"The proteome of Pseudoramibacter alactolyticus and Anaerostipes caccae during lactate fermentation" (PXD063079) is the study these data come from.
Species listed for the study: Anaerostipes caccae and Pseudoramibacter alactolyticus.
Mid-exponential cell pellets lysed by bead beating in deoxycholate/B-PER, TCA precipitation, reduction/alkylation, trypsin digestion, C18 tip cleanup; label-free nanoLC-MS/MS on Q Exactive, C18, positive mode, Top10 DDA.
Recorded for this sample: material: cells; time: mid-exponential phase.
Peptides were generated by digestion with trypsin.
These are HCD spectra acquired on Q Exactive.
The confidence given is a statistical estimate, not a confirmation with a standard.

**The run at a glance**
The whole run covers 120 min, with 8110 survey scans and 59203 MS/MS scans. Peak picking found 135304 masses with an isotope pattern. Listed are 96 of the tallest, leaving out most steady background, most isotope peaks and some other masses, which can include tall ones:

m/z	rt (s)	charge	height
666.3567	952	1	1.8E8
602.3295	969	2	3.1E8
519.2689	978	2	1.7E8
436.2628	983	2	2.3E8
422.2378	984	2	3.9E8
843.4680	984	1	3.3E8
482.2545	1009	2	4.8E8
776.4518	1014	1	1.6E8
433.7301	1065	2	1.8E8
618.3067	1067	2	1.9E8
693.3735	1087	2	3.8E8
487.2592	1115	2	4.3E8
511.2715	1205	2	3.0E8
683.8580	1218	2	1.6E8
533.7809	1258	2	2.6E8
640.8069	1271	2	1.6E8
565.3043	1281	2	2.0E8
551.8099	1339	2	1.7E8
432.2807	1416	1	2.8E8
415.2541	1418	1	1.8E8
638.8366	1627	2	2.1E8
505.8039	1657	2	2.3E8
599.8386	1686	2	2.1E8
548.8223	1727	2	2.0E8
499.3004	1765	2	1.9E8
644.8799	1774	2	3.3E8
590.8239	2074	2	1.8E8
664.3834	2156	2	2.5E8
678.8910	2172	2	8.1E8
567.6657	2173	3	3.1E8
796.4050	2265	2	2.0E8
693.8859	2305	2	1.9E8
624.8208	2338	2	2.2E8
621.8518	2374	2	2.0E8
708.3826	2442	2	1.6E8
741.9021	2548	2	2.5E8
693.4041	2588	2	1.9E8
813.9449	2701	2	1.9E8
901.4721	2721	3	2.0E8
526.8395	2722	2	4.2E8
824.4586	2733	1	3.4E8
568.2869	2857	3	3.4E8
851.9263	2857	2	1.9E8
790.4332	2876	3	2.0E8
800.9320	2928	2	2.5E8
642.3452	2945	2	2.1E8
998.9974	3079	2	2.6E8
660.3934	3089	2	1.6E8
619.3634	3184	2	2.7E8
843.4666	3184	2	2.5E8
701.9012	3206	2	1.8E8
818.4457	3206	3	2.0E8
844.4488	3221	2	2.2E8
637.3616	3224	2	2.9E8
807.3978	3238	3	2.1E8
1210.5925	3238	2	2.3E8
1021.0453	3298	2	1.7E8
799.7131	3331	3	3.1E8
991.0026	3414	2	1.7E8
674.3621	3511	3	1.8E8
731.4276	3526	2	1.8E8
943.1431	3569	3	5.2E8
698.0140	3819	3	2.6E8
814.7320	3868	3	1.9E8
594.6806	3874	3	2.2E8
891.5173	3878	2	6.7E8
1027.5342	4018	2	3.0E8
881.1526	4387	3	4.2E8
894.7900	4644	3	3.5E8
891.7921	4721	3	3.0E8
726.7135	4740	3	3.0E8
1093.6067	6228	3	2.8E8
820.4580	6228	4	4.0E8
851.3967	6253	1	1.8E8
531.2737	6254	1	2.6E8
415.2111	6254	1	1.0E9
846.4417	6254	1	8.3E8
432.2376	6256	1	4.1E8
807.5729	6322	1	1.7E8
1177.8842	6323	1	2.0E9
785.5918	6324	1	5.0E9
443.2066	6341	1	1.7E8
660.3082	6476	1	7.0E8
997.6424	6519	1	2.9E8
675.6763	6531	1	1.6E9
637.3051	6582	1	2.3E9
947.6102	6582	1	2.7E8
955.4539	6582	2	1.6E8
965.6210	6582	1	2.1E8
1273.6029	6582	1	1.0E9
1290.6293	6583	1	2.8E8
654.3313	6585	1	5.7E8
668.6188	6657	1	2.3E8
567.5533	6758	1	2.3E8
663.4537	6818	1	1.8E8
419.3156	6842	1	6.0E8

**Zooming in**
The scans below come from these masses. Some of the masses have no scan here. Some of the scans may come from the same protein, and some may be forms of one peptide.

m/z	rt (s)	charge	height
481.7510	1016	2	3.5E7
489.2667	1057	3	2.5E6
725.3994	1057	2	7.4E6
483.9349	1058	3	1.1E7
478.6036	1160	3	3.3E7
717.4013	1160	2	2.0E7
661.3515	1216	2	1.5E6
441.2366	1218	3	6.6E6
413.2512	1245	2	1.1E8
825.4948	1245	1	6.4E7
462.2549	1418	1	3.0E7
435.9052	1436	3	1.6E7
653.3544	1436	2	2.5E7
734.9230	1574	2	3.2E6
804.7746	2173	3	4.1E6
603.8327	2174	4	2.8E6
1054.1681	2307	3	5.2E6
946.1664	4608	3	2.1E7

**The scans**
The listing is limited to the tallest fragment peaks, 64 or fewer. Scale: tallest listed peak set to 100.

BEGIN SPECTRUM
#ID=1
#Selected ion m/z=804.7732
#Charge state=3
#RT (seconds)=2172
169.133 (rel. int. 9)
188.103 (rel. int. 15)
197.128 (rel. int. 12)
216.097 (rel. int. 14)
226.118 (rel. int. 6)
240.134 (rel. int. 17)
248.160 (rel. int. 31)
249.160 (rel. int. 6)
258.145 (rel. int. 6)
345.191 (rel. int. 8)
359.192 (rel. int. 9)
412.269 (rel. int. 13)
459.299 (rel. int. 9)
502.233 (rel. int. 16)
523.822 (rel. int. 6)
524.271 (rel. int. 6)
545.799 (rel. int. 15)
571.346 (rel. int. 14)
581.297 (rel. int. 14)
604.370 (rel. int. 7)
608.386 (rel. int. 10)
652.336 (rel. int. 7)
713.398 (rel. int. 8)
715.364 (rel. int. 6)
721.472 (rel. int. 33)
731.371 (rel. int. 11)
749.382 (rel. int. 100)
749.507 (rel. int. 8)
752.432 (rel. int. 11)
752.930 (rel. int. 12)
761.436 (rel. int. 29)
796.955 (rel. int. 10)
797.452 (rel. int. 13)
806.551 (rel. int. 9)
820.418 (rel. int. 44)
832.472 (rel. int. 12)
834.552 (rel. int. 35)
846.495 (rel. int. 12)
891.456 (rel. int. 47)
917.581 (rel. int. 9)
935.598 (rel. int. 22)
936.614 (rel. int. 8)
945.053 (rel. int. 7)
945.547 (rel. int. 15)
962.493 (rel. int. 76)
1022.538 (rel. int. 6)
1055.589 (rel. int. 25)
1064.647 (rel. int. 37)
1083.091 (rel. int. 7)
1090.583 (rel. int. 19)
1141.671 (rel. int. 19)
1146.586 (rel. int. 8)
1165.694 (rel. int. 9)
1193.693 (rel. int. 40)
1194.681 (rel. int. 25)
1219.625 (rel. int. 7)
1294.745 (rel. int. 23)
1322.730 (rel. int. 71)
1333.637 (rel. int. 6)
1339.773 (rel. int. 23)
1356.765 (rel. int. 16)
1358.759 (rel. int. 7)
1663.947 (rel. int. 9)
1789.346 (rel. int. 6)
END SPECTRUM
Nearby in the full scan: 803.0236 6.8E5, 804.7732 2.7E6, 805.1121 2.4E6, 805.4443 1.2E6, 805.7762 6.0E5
Peak identities: 248.16 = y_2 +TK, 524.27 = y_4 +FE, 581.30 = y_5 +G, 652.34 = y_6 +A, 749.38 = y_7 +P, 820.42 = y_8 +A, 891.46 = y_9 +A, 962.49 = y_10 +A, 1090.58 = y_11 +K, 545.80 = y_11++, 1219.63 = y_12 +E, 412.27 = b_4, 608.39 = b_6 +PV, 721.47 = b_7 +L, 834.55 = b_8 +L, 935.60 = b_9 +T, 1064.65 = b_10 +E, 1193.69 = b_11 +E, 1322.73 = b_12 +E, 761.44 = b_14++ +KA, 796.96 = b_15++ +A, 1663.95 = b_16 +A, 832.47 = b_16++, 1083.09 = b_21++, 359.19 = y_3-H2O, 731.37 = y_7-H2O, 917.58 = b_9-H2O, 459.30 = b_9-H2O++, 523.82 = b_10-H2O++, 752.43 = b_14-H2O++, 752.93 = b_14-NH3++, 1165.69 = a_11, 1294.75 = a_12, 169.13 = internal PV-CO, 197.13 = internal PV, 226.12 = internal PAG, 240.13 = internal AAP, 258.15 = internal EK, 502.23 = internal PAGFE, 797.45 = b_15++ 13C
Rank 1: AAIRPVLLTEEEKAAAPAGFETK (confident, 99%)

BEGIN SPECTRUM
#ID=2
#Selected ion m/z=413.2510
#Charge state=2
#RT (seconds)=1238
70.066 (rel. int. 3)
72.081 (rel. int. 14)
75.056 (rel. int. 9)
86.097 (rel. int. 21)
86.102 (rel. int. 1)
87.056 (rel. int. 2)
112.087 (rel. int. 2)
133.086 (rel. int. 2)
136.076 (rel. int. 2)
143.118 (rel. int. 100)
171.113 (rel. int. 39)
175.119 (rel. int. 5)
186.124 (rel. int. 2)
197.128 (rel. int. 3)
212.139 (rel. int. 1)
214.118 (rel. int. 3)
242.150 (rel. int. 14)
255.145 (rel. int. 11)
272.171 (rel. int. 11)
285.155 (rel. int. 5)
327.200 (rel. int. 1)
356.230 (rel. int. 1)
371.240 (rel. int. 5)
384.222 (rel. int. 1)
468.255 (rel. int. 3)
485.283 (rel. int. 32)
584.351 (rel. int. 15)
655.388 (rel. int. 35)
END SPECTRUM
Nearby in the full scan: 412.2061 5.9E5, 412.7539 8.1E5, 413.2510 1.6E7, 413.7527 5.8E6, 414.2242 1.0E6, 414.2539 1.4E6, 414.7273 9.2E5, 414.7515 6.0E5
Peak identities: 175.12 = y_1 +R, 272.17 = y_2 +P, 371.24 = y_3 +V, 485.28 = y_4 +N, 584.35 = y_5 +V, 655.39 = y_6 +A, 171.11 = b_2 +GI, 242.15 = b_3 +A, 255.15 = y_2-NH3, 468.26 = y_4-NH3, 143.12 = a_2, 186.12 = internal VN-CO, 197.13 = internal VP, 214.12 = internal VN, 285.16 = internal AVN, 384.22 = internal AVNV, 70.07 = P immonium, 72.08 = V immonium, 86.10 = L/I immonium, 87.06 = N immonium, 112.09 = R-NH3 immonium
Rank 1: GIAVNVPR (confident, 99%)

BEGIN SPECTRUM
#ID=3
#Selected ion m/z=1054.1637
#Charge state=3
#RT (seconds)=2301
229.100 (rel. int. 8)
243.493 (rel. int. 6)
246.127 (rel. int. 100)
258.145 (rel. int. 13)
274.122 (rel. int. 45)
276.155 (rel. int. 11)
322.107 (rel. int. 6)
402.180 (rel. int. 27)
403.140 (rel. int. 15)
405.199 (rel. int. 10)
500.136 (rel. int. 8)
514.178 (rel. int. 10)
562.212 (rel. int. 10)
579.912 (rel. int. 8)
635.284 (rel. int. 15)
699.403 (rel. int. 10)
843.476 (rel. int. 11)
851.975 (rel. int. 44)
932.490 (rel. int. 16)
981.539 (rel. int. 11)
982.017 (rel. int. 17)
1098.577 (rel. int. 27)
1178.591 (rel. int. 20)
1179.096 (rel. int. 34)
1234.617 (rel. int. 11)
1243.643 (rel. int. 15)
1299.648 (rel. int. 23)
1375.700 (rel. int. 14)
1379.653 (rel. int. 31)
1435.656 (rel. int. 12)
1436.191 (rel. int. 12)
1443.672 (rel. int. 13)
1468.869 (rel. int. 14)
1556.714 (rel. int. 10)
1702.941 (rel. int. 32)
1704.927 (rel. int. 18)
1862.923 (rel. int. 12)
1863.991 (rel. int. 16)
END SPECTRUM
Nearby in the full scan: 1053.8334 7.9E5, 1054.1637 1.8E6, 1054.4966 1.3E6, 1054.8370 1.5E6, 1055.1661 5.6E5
Peak identities: 276.16 = y_2 +EK, 405.20 = y_3 +E, 635.28 = y_5 +TE, 699.40 = y_12++, 1702.94 = y_15 +PHA, 851.98 = y_15++, 981.54 = y_17++ +VC(+57.02), 1098.58 = y_19++ +SF, 1178.59 = y_20++ +C(+57.02), 1299.65 = y_22++ +NQ, 1379.65 = y_23++ +C(+57.02), 1443.67 = y_24++ +Q, 274.12 = b_2 +C(+57.02)I, 402.18 = b_3 +Q, 562.21 = b_4 +C(+57.02), 258.15 = y_2-H2O, 843.48 = y_15-NH3++, 246.13 = a_2, 403.14 = internal QC(+57.02)N, 1179.10 = y_20++ 13C
Rank 1: C(+57.02)IQC(+57.02)NQC(+57.02)SFVC(+57.02)PHAAIRPVLLTEEEK as its M+1 isotope (probable, 90%)

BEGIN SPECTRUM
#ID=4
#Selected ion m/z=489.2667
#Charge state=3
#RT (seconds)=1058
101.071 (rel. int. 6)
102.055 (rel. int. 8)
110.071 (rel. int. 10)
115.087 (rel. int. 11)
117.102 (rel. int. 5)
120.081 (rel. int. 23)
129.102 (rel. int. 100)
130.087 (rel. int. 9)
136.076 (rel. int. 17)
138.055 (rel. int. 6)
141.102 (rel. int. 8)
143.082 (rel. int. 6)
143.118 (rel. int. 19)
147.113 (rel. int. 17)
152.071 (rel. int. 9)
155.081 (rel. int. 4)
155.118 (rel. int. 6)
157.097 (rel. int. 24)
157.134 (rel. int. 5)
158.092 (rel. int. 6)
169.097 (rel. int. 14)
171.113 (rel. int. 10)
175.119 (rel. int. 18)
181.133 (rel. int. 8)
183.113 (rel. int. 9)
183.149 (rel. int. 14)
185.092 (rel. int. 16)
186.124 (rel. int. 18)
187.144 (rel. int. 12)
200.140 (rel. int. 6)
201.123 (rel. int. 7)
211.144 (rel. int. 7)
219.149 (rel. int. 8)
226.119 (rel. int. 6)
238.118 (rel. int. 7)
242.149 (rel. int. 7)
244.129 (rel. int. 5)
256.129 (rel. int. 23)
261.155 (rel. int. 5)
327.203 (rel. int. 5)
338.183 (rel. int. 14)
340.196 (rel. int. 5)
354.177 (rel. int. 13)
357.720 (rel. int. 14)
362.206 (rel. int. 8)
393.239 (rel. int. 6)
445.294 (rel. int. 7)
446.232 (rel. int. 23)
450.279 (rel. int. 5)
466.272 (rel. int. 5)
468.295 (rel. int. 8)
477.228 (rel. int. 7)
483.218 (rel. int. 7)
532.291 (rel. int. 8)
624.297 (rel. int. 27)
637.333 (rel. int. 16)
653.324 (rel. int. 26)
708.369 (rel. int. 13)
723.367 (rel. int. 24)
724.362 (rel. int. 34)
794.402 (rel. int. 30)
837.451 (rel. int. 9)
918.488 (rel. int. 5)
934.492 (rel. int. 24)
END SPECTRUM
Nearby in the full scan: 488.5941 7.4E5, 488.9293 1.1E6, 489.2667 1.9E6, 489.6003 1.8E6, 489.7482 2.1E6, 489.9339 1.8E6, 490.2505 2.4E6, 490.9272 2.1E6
Peak identities: no assignments
Rank 1: no peptide assigned

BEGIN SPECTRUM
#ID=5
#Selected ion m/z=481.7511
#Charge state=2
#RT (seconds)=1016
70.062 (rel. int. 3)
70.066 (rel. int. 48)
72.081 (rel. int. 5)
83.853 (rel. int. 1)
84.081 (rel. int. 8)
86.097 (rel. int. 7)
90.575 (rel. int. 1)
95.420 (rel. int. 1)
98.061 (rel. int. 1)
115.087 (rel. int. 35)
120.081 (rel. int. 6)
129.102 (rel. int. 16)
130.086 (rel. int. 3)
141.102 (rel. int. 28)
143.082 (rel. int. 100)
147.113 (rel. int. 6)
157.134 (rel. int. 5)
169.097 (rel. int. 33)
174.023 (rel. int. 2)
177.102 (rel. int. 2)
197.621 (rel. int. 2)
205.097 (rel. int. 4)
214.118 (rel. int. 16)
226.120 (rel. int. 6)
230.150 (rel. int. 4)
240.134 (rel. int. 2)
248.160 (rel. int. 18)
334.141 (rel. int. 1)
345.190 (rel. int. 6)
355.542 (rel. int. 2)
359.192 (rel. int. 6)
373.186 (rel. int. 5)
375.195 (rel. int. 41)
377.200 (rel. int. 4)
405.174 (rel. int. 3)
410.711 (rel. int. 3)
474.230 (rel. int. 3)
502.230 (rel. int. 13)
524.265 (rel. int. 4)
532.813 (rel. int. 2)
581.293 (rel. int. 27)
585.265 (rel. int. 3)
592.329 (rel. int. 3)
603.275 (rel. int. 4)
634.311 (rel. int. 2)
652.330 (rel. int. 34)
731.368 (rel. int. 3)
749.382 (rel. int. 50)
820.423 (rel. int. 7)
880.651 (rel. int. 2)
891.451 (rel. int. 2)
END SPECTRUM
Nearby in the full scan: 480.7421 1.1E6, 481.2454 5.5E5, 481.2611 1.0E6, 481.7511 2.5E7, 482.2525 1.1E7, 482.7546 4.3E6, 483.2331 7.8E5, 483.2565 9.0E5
Against scan 1, the neutral mass is about 1449.81 Da lighter. The peaks in common include scan 1's y_2, y_5, y_6, y_7, y_8 and y_9.
Peak identities: 147.11 = y_1 +K, 248.16 = y_2 +T, 377.20 = y_3 +E, 581.29 = y_5 +GF, 652.33 = y_6 +A, 749.38 = y_7 +P, 375.20 = y_7++, 820.42 = y_8 +A, 410.71 = y_8++, 891.45 = y_9 +A, 143.08 = b_2 +AA, 214.12 = b_3 +A, 129.10 = y_1-H2O, 130.09 = y_1-NH3, 230.15 = y_2-H2O, 359.19 = y_3-H2O, 731.37 = y_7-H2O, 115.09 = a_2, 141.10 = internal AP-CO, 169.10 = internal AP, 177.10 = internal GF-CO, 205.10 = internal GF, 226.12 = internal PAG, 240.13 = internal AAP, 334.14 = internal GFE, 373.19 = internal PAGF, 405.17 = internal AGFE, 502.23 = internal PAGFE, 603.28 = internal PAGFET, 70.07 = P immonium, 84.08 = K-NH3 immonium, 120.08 = F immonium
Rank 1: AAAPAGFETK (confident, 99%)

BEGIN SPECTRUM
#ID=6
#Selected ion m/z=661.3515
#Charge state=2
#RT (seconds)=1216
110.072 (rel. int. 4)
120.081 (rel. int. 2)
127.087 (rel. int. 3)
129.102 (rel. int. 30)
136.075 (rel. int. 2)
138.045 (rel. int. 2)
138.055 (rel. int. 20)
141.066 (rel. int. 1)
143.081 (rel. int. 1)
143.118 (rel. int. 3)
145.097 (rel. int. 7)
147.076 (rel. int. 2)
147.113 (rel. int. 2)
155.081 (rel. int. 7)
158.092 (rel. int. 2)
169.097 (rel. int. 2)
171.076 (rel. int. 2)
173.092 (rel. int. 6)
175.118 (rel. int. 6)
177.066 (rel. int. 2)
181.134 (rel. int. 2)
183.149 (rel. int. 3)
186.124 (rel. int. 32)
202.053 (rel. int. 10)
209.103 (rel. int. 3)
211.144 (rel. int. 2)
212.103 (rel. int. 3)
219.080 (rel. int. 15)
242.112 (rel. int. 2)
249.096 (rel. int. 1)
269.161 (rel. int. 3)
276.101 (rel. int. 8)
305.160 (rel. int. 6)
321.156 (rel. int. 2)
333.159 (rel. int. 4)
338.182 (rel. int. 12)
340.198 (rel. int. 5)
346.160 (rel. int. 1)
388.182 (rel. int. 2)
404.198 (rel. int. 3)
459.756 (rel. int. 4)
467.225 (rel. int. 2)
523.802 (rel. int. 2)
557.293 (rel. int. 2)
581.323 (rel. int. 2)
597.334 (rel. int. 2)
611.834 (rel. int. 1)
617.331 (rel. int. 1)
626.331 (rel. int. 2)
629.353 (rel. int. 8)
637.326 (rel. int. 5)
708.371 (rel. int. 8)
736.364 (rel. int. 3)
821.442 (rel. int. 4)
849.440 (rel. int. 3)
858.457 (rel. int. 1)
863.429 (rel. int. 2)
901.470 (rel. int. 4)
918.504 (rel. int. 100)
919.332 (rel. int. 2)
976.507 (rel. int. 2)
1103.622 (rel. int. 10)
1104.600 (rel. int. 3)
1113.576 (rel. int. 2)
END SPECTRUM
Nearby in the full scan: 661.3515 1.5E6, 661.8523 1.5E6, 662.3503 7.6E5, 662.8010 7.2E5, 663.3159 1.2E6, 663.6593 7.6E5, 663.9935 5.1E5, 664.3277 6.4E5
Peak identities: 175.12 = y_1 +R, 338.18 = y_2 +Y, 467.23 = y_3 +E, 637.33 = y_5 +GL, 708.37 = y_6 +A, 821.44 = y_7 +L, 918.50 = y_8 +P, 459.76 = y_8++, 523.80 = y_9++ +K, 1103.62 = y_10 +G, 219.08 = b_2 +AM(+15.99), 276.10 = b_3 +G, 404.20 = b_4 +K, 158.09 = y_1-NH3, 321.16 = y_2-NH3, 901.47 = y_8-NH3, 155.08 = b_2-CH4SO, 212.10 = b_3-CH4SO, 340.20 = b_4-CH4SO, 629.35 = p-CH4SO++, 183.15 = internal PL-CO, 186.12 = internal GK, 211.14 = internal PL, 333.16 = internal M(+15.99)GK, 136.08 = Y immonium
Rank 1: AM(+15.99)GKPLAGLEYR (confident, 99%)

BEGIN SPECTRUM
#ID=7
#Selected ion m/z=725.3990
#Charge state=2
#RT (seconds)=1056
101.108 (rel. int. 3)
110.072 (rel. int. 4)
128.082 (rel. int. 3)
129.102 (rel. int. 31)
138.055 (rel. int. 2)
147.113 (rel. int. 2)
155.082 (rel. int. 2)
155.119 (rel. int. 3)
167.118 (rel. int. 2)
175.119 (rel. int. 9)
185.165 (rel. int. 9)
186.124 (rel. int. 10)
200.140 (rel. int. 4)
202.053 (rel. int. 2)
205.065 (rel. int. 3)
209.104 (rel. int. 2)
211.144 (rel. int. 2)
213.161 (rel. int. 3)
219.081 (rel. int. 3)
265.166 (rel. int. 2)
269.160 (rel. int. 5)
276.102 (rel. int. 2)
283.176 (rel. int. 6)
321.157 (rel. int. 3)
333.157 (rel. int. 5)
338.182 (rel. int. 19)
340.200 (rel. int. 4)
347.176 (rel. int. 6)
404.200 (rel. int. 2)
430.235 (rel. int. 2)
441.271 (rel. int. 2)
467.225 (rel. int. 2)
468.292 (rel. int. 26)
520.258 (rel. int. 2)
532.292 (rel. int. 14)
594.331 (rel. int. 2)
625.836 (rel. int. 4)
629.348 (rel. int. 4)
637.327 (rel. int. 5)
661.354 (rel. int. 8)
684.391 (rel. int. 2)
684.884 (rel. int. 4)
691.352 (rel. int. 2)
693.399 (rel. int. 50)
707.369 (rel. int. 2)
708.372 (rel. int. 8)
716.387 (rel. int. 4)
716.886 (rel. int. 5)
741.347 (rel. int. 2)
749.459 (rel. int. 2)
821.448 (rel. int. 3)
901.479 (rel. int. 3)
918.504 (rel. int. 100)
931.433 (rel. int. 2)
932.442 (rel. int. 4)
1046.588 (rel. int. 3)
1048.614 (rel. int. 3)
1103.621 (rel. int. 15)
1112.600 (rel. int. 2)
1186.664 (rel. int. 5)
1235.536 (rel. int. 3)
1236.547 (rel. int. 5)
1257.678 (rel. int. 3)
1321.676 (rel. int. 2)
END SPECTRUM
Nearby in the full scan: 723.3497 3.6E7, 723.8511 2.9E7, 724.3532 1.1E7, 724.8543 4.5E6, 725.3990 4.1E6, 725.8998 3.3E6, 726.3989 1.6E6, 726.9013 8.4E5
Against scan 6, the neutral mass is about 128.10 Da heavier. Recurring here: scan 6's y_1, y_2, y_3, y_5, y_6, y_7, y_8 and y_10. Shifted by that mass: that scan's b_2 to 347.18 (b_3 here), b_3 to 404.20 (b_4 here), b_4 to 532.29 (b_5 here).
Peak identities: 175.12 = y_1 +R, 338.18 = y_2 +Y, 467.23 = y_3 +E, 637.33 = y_5 +GL, 708.37 = y_6 +A, 821.45 = y_7 +L, 918.50 = y_8 +P, 1046.59 = y_9 +K, 1103.62 = y_10 +G, 625.84 = y_11++ +M(+15.99), 1321.68 = y_12 +A, 661.35 = y_12++, 200.14 = b_2 +KA, 347.18 = b_3 +M(+15.99), 404.20 = b_4 +G, 532.29 = b_5 +K, 629.35 = b_6 +P, 1112.60 = b_11, 321.16 = y_2-NH3, 691.35 = y_6-NH3, 901.48 = y_8-NH3, 1186.66 = y_11-CH4SO, 283.18 = b_3-CH4SO, 340.20 = b_4-CH4SO, 468.29 = b_5-CH4SO, 1048.61 = b_11-CH4SO, 1257.68 = b_12-H2O, 101.11 = a_1, 693.40 = p-CH4SO++, 716.39 = p-H2O++, 716.89 = p-NH3++, 186.12 = internal GK, 205.07 = internal M(+15.99)G, 211.14 = internal PL, 219.08 = internal AM(+15.99), 276.10 = internal AM(+15.99)G, 333.16 = internal M(+15.99)GK
Rank 1: KAM(+15.99)GKPLAGLEYR (confident, 99%)

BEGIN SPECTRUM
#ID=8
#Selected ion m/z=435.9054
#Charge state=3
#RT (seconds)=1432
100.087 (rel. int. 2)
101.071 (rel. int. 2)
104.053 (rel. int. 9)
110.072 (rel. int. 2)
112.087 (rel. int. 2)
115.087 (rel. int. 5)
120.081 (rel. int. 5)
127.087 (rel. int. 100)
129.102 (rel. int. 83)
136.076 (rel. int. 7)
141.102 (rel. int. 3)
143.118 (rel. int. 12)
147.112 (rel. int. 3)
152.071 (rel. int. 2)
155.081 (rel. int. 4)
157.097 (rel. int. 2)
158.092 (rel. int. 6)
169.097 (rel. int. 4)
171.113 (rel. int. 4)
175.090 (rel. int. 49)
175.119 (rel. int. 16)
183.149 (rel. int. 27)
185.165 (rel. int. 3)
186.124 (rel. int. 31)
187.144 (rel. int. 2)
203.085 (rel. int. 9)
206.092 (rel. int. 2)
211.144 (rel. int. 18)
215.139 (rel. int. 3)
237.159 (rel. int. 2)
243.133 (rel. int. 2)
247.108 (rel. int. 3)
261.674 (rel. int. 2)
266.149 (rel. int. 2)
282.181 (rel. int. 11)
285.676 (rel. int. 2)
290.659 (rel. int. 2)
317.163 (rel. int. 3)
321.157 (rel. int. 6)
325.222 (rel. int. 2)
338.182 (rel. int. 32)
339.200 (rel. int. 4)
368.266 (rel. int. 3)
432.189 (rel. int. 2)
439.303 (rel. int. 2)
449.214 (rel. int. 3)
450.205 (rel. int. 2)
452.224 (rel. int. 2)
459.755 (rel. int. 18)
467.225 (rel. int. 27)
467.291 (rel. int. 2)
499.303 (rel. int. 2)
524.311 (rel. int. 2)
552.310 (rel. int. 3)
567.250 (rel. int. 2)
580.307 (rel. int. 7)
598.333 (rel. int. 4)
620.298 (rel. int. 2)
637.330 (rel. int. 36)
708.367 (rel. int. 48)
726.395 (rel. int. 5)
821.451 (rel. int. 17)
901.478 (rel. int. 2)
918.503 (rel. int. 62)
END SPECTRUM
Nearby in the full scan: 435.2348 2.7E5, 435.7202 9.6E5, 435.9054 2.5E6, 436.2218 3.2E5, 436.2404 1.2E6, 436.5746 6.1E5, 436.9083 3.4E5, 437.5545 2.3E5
Against scan 6, this peptide measures about 15.99 Da lighter. Recurring here: that scan's y_1, y_2, y_3, y_5, y_6, y_7, y_8 and y_8++. Moved by the same mass: scan 6's b_2 to 203.09.
Peak identities: 175.12 = y_1 +R, 338.18 = y_2 +Y, 467.23 = y_3 +E, 580.31 = y_4 +L, 290.66 = y_4++, 637.33 = y_5 +G, 708.37 = y_6 +A, 821.45 = y_7 +L, 918.50 = y_8 +P, 459.76 = y_8++, 552.31 = y_10++ +GK, 203.09 = b_2 +AM, 243.13 = b_5++ +GKP, 598.33 = b_6 +L, 726.40 = b_8 +AG, 158.09 = y_1-NH3, 321.16 = y_2-NH3, 449.21 = y_3-H2O, 620.30 = y_5-NH3, 901.48 = y_8-NH3, 175.09 = a_2, 143.12 = internal GL-CO, 171.11 = internal GL, 183.15 = internal PL-CO, 186.12 = internal GK, 211.14 = internal PL, 282.18 = internal PLA, 317.16 = internal MGK, 339.20 = internal PLAG, 104.05 = M immonium, 112.09 = R-NH3 immonium, 136.08 = Y immonium
Rank 1: AMGKPLAGLEYR (confident, 99%)

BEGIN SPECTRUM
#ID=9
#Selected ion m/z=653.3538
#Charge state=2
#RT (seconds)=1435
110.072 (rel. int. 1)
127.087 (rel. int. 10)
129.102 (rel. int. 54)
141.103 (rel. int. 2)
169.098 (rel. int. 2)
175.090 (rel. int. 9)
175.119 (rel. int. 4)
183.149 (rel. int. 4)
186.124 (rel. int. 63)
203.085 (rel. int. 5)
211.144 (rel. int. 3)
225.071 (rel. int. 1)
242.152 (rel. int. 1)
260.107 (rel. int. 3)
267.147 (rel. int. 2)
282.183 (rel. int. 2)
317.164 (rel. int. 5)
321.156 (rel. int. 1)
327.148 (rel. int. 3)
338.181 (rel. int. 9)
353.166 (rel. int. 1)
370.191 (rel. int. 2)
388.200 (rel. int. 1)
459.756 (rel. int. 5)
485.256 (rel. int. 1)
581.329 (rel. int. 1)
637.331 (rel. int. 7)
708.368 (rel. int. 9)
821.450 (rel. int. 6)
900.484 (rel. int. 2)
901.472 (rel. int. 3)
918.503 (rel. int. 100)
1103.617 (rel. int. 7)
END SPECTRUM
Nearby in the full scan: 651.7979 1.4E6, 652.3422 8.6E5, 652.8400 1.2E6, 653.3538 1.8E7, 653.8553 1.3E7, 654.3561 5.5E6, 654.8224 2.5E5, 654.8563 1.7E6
Same neutral mass as scan 8, at another charge and at about the same time. Recurring here: that scan's b_2, y_1, y_2, y_5, y_6, y_7, y_8 and y_8++.
Peak identities: 175.12 = y_1 +R, 338.18 = y_2 +Y, 637.33 = y_5 +GLE, 708.37 = y_6 +A, 821.45 = y_7 +L, 918.50 = y_8 +P, 459.76 = y_8++, 1103.62 = y_10 +GK, 203.09 = b_2 +AM, 260.11 = b_3 +G, 388.20 = b_4 +K, 485.26 = b_5 +P, 321.16 = y_2-NH3, 900.48 = y_8-H2O, 901.47 = y_8-NH3, 370.19 = b_4-H2O, 175.09 = a_2, 183.15 = internal PL-CO, 186.12 = internal GK, 211.14 = internal PL, 282.18 = internal PLA, 317.16 = internal MGK, 581.33 = internal PLAGLE
Rank 1: AMGKPLAGLEYR (confident, 99%)

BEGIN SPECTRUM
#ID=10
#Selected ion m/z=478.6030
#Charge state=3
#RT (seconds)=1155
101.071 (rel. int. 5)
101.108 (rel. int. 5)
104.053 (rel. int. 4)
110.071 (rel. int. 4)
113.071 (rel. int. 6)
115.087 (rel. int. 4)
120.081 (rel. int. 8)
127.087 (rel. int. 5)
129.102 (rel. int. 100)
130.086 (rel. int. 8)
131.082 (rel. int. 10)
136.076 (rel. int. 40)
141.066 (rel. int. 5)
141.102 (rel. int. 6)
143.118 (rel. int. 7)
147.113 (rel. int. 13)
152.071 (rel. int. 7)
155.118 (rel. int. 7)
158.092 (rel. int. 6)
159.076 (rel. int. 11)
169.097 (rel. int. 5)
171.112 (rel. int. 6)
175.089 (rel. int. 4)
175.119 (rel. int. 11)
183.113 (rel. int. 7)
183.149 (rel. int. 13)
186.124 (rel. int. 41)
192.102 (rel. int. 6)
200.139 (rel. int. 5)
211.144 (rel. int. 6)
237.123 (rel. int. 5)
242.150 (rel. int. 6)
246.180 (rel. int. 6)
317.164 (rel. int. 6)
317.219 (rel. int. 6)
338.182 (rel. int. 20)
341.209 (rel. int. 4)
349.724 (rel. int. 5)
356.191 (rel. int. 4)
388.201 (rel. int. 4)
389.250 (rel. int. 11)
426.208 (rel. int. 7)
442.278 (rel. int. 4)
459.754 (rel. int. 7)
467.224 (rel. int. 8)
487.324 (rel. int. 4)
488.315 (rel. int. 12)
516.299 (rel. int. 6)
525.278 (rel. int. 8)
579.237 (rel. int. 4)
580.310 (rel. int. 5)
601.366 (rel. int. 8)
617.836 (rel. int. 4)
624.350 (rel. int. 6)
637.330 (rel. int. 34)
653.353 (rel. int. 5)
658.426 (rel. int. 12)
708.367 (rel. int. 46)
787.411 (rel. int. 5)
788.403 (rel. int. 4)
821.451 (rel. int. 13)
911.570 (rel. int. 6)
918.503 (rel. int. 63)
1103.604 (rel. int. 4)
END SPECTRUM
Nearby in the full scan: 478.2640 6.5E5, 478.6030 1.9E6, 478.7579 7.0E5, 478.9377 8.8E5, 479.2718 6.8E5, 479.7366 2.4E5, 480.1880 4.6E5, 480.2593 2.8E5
Against scan 7, the neutral mass is about 16.00 Da lighter. Shared peaks include scan 7's b_2, y_1, y_2, y_3, y_5, y_6, y_7 and y_8. Moved by the same mass, divided by the ion's charge: scan 7's b_4 to 388.20, b_5 to 516.30, y_11++ to 617.84, y_12++ to 653.35.
Peak identities: 175.12 = y_1 +R, 338.18 = y_2 +Y, 467.22 = y_3 +E, 580.31 = y_4 +L, 637.33 = y_5 +G, 708.37 = y_6 +A, 821.45 = y_7 +L, 918.50 = y_8 +P, 459.75 = y_8++, 617.84 = y_11++ +MGK, 653.35 = y_12++ +A, 200.14 = b_2 +KA, 388.20 = b_4 +MG, 516.30 = b_5 +K, 158.09 = y_1-NH3, 183.11 = b_2-NH3, 101.11 = a_1, 143.12 = internal GL-CO, 171.11 = internal GL, 183.15 = internal PL-CO, 186.12 = internal GK, 211.14 = internal PL, 242.15 = internal LAG, 317.16 = internal MGK, 104.05 = M immonium, 136.08 = Y immonium
Rank 1: KAMGKPLAGLEYR (confident, 99%)

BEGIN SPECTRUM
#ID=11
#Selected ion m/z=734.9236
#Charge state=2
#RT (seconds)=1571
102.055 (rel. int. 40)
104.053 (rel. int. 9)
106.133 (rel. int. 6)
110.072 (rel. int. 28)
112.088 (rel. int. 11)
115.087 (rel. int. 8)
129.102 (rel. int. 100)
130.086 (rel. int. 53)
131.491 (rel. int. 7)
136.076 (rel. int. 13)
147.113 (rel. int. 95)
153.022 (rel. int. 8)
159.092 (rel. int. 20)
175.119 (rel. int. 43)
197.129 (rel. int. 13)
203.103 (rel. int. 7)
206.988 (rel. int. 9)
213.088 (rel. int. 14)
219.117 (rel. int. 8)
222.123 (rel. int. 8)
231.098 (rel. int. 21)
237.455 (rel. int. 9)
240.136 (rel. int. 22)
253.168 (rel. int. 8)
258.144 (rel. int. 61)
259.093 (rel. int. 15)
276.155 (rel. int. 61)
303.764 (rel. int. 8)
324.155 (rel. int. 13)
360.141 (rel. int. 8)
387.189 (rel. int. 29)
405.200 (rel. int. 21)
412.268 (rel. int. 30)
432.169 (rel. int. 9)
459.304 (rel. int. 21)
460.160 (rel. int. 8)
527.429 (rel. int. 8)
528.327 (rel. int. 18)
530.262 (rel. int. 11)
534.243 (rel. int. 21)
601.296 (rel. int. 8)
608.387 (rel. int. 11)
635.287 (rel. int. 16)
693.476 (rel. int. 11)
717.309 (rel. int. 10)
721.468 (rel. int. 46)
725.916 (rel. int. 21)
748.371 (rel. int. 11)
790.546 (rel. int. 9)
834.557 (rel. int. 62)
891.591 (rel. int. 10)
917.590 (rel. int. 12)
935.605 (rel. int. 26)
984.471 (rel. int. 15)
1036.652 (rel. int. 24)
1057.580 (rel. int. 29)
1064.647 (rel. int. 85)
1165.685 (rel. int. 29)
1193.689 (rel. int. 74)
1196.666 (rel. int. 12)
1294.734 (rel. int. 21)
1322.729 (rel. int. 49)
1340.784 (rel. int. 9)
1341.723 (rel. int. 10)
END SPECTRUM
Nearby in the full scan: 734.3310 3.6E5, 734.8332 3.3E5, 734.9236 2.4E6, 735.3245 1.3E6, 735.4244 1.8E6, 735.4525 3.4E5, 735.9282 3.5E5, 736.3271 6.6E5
Against scan 1, the neutral mass is about 943.47 Da lighter. The peaks in common include that scan's b_4, b_6, b_7, b_8, b_9, b_10, b_11 and b_12. Shifted by that mass: scan 1's y_11 to 147.11 (y_1 here), y_12 to 276.16 (y_2 here).
Peak identities: 147.11 = y_1 +K, 276.16 = y_2 +E, 405.20 = y_3 +E, 534.24 = y_4 +E, 635.29 = y_5 +T, 748.37 = y_6 +L, 1057.58 = y_9 +PVL, 412.27 = b_4, 608.39 = b_6 +PV, 721.47 = b_7 +L, 834.56 = b_8 +L, 935.61 = b_9 +T, 1064.65 = b_10 +E, 1193.69 = b_11 +E, 1322.73 = b_12 +E, 129.10 = y_1-H2O, 130.09 = y_1-NH3, 258.14 = y_2-H2O, 387.19 = y_3-H2O, 1196.67 = y_10-NH3, 917.59 = b_9-H2O, 459.30 = b_9-H2O++, 115.09 = a_2, 693.48 = a_7, 1036.65 = a_10, 1294.73 = a_12, 725.92 = p-H2O++, 197.13 = internal PV, 203.10 = internal TE-CO, 213.09 = internal TE-H2O, 231.10 = internal TE, 259.09 = internal EE, 360.14 = internal TEE, 102.06 = E immonium, 112.09 = R-NH3 immonium
Rank 1: AAIRPVLLTEEEK (confident, 99%)

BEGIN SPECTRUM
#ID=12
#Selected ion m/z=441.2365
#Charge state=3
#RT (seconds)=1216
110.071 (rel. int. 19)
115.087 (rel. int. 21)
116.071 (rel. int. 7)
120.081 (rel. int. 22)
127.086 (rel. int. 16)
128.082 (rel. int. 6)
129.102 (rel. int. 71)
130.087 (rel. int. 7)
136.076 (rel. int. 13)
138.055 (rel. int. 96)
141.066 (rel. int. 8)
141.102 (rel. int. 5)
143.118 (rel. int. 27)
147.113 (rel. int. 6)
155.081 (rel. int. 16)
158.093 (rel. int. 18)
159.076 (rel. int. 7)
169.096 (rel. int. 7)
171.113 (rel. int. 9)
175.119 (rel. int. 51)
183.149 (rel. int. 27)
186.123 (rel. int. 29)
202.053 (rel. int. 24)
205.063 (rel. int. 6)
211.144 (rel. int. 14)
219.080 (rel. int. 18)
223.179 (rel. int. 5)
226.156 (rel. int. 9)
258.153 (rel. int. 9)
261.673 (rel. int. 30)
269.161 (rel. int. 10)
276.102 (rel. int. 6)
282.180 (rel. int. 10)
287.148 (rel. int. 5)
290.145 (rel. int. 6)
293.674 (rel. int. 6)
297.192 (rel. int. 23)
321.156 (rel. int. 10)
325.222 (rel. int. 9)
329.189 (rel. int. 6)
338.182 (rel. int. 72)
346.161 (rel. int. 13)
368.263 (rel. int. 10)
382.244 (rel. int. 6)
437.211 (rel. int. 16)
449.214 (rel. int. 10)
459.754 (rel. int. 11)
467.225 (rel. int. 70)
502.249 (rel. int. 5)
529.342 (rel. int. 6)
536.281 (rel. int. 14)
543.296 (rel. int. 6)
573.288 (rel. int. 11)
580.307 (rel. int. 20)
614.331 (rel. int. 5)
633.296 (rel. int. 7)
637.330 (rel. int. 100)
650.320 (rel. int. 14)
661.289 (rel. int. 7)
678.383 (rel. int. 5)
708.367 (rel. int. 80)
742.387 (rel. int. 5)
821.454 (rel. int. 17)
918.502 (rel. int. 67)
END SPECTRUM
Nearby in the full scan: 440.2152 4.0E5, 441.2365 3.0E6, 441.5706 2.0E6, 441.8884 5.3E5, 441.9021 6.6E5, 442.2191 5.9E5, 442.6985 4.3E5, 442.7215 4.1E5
The same neutral mass as scan 6, at another charge and at about the same time. Recurring here: that scan's y_1, y_2, y_3, y_5, y_6, y_7, y_8 and y_8++.
Peak identities: 175.12 = y_1 +R, 338.18 = y_2 +Y, 467.23 = y_3 +E, 580.31 = y_4 +L, 637.33 = y_5 +G, 708.37 = y_6 +A, 821.45 = y_7 +L, 918.50 = y_8 +P, 459.75 = y_8++, 219.08 = b_2 +AM(+15.99), 276.10 = b_3 +G, 614.33 = b_6 +KPL, 742.39 = b_8 +AG, 158.09 = y_1-NH3, 321.16 = y_2-NH3, 449.21 = y_3-H2O, 155.08 = b_2-CH4SO, 143.12 = internal GL-CO, 171.11 = internal GL, 183.15 = internal PL-CO, 186.12 = internal GK, 205.06 = internal M(+15.99)G, 211.14 = internal PL, 226.16 = internal KP, 282.18 = internal PLA, 136.08 = Y immonium
Rank 1: AM(+15.99)GKPLAGLEYR (confident, 99%)

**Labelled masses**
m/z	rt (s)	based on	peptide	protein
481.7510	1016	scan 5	AAAPAGFETK	nifJ
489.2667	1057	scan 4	unknown	-
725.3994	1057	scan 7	KAM(+15.99)GKPLAGLEYR	nifJ
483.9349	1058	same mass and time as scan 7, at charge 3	KAM(+15.99)GKPLAGLEYR	nifJ
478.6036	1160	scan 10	KAMGKPLAGLEYR	nifJ
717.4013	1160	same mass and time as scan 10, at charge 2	KAMGKPLAGLEYR	nifJ
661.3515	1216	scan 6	AM(+15.99)GKPLAGLEYR	nifJ
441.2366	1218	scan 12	AM(+15.99)GKPLAGLEYR	nifJ
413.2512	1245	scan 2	GIAVNVPR	nifJ
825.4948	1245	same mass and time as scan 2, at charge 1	GIAVNVPR	nifJ
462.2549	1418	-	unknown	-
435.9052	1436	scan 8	AMGKPLAGLEYR	nifJ
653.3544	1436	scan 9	AMGKPLAGLEYR	nifJ
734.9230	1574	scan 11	AAIRPVLLTEEEK	nifJ
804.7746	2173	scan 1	AAIRPVLLTEEEKAAAPAGFETK	nifJ
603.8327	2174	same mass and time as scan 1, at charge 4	AAIRPVLLTEEEKAAAPAGFETK	nifJ
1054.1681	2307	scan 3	C(+57.02)IQC(+57.02)NQC(+57.02)SFVC(+57.02)PHAAIRPVLLTEEEK as its M+1 isotope	nifJ
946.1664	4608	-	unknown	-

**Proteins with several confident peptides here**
- Scans 1, 2, 3, 5, 6, 7, 8, 9, 10, 11 and 12: 7 peptides of Pyruvate:ferredoxin oxidoreductase (nifJ, E6MEU9). These scans cover residues 683-690 and 696-744 of its 1175 residues.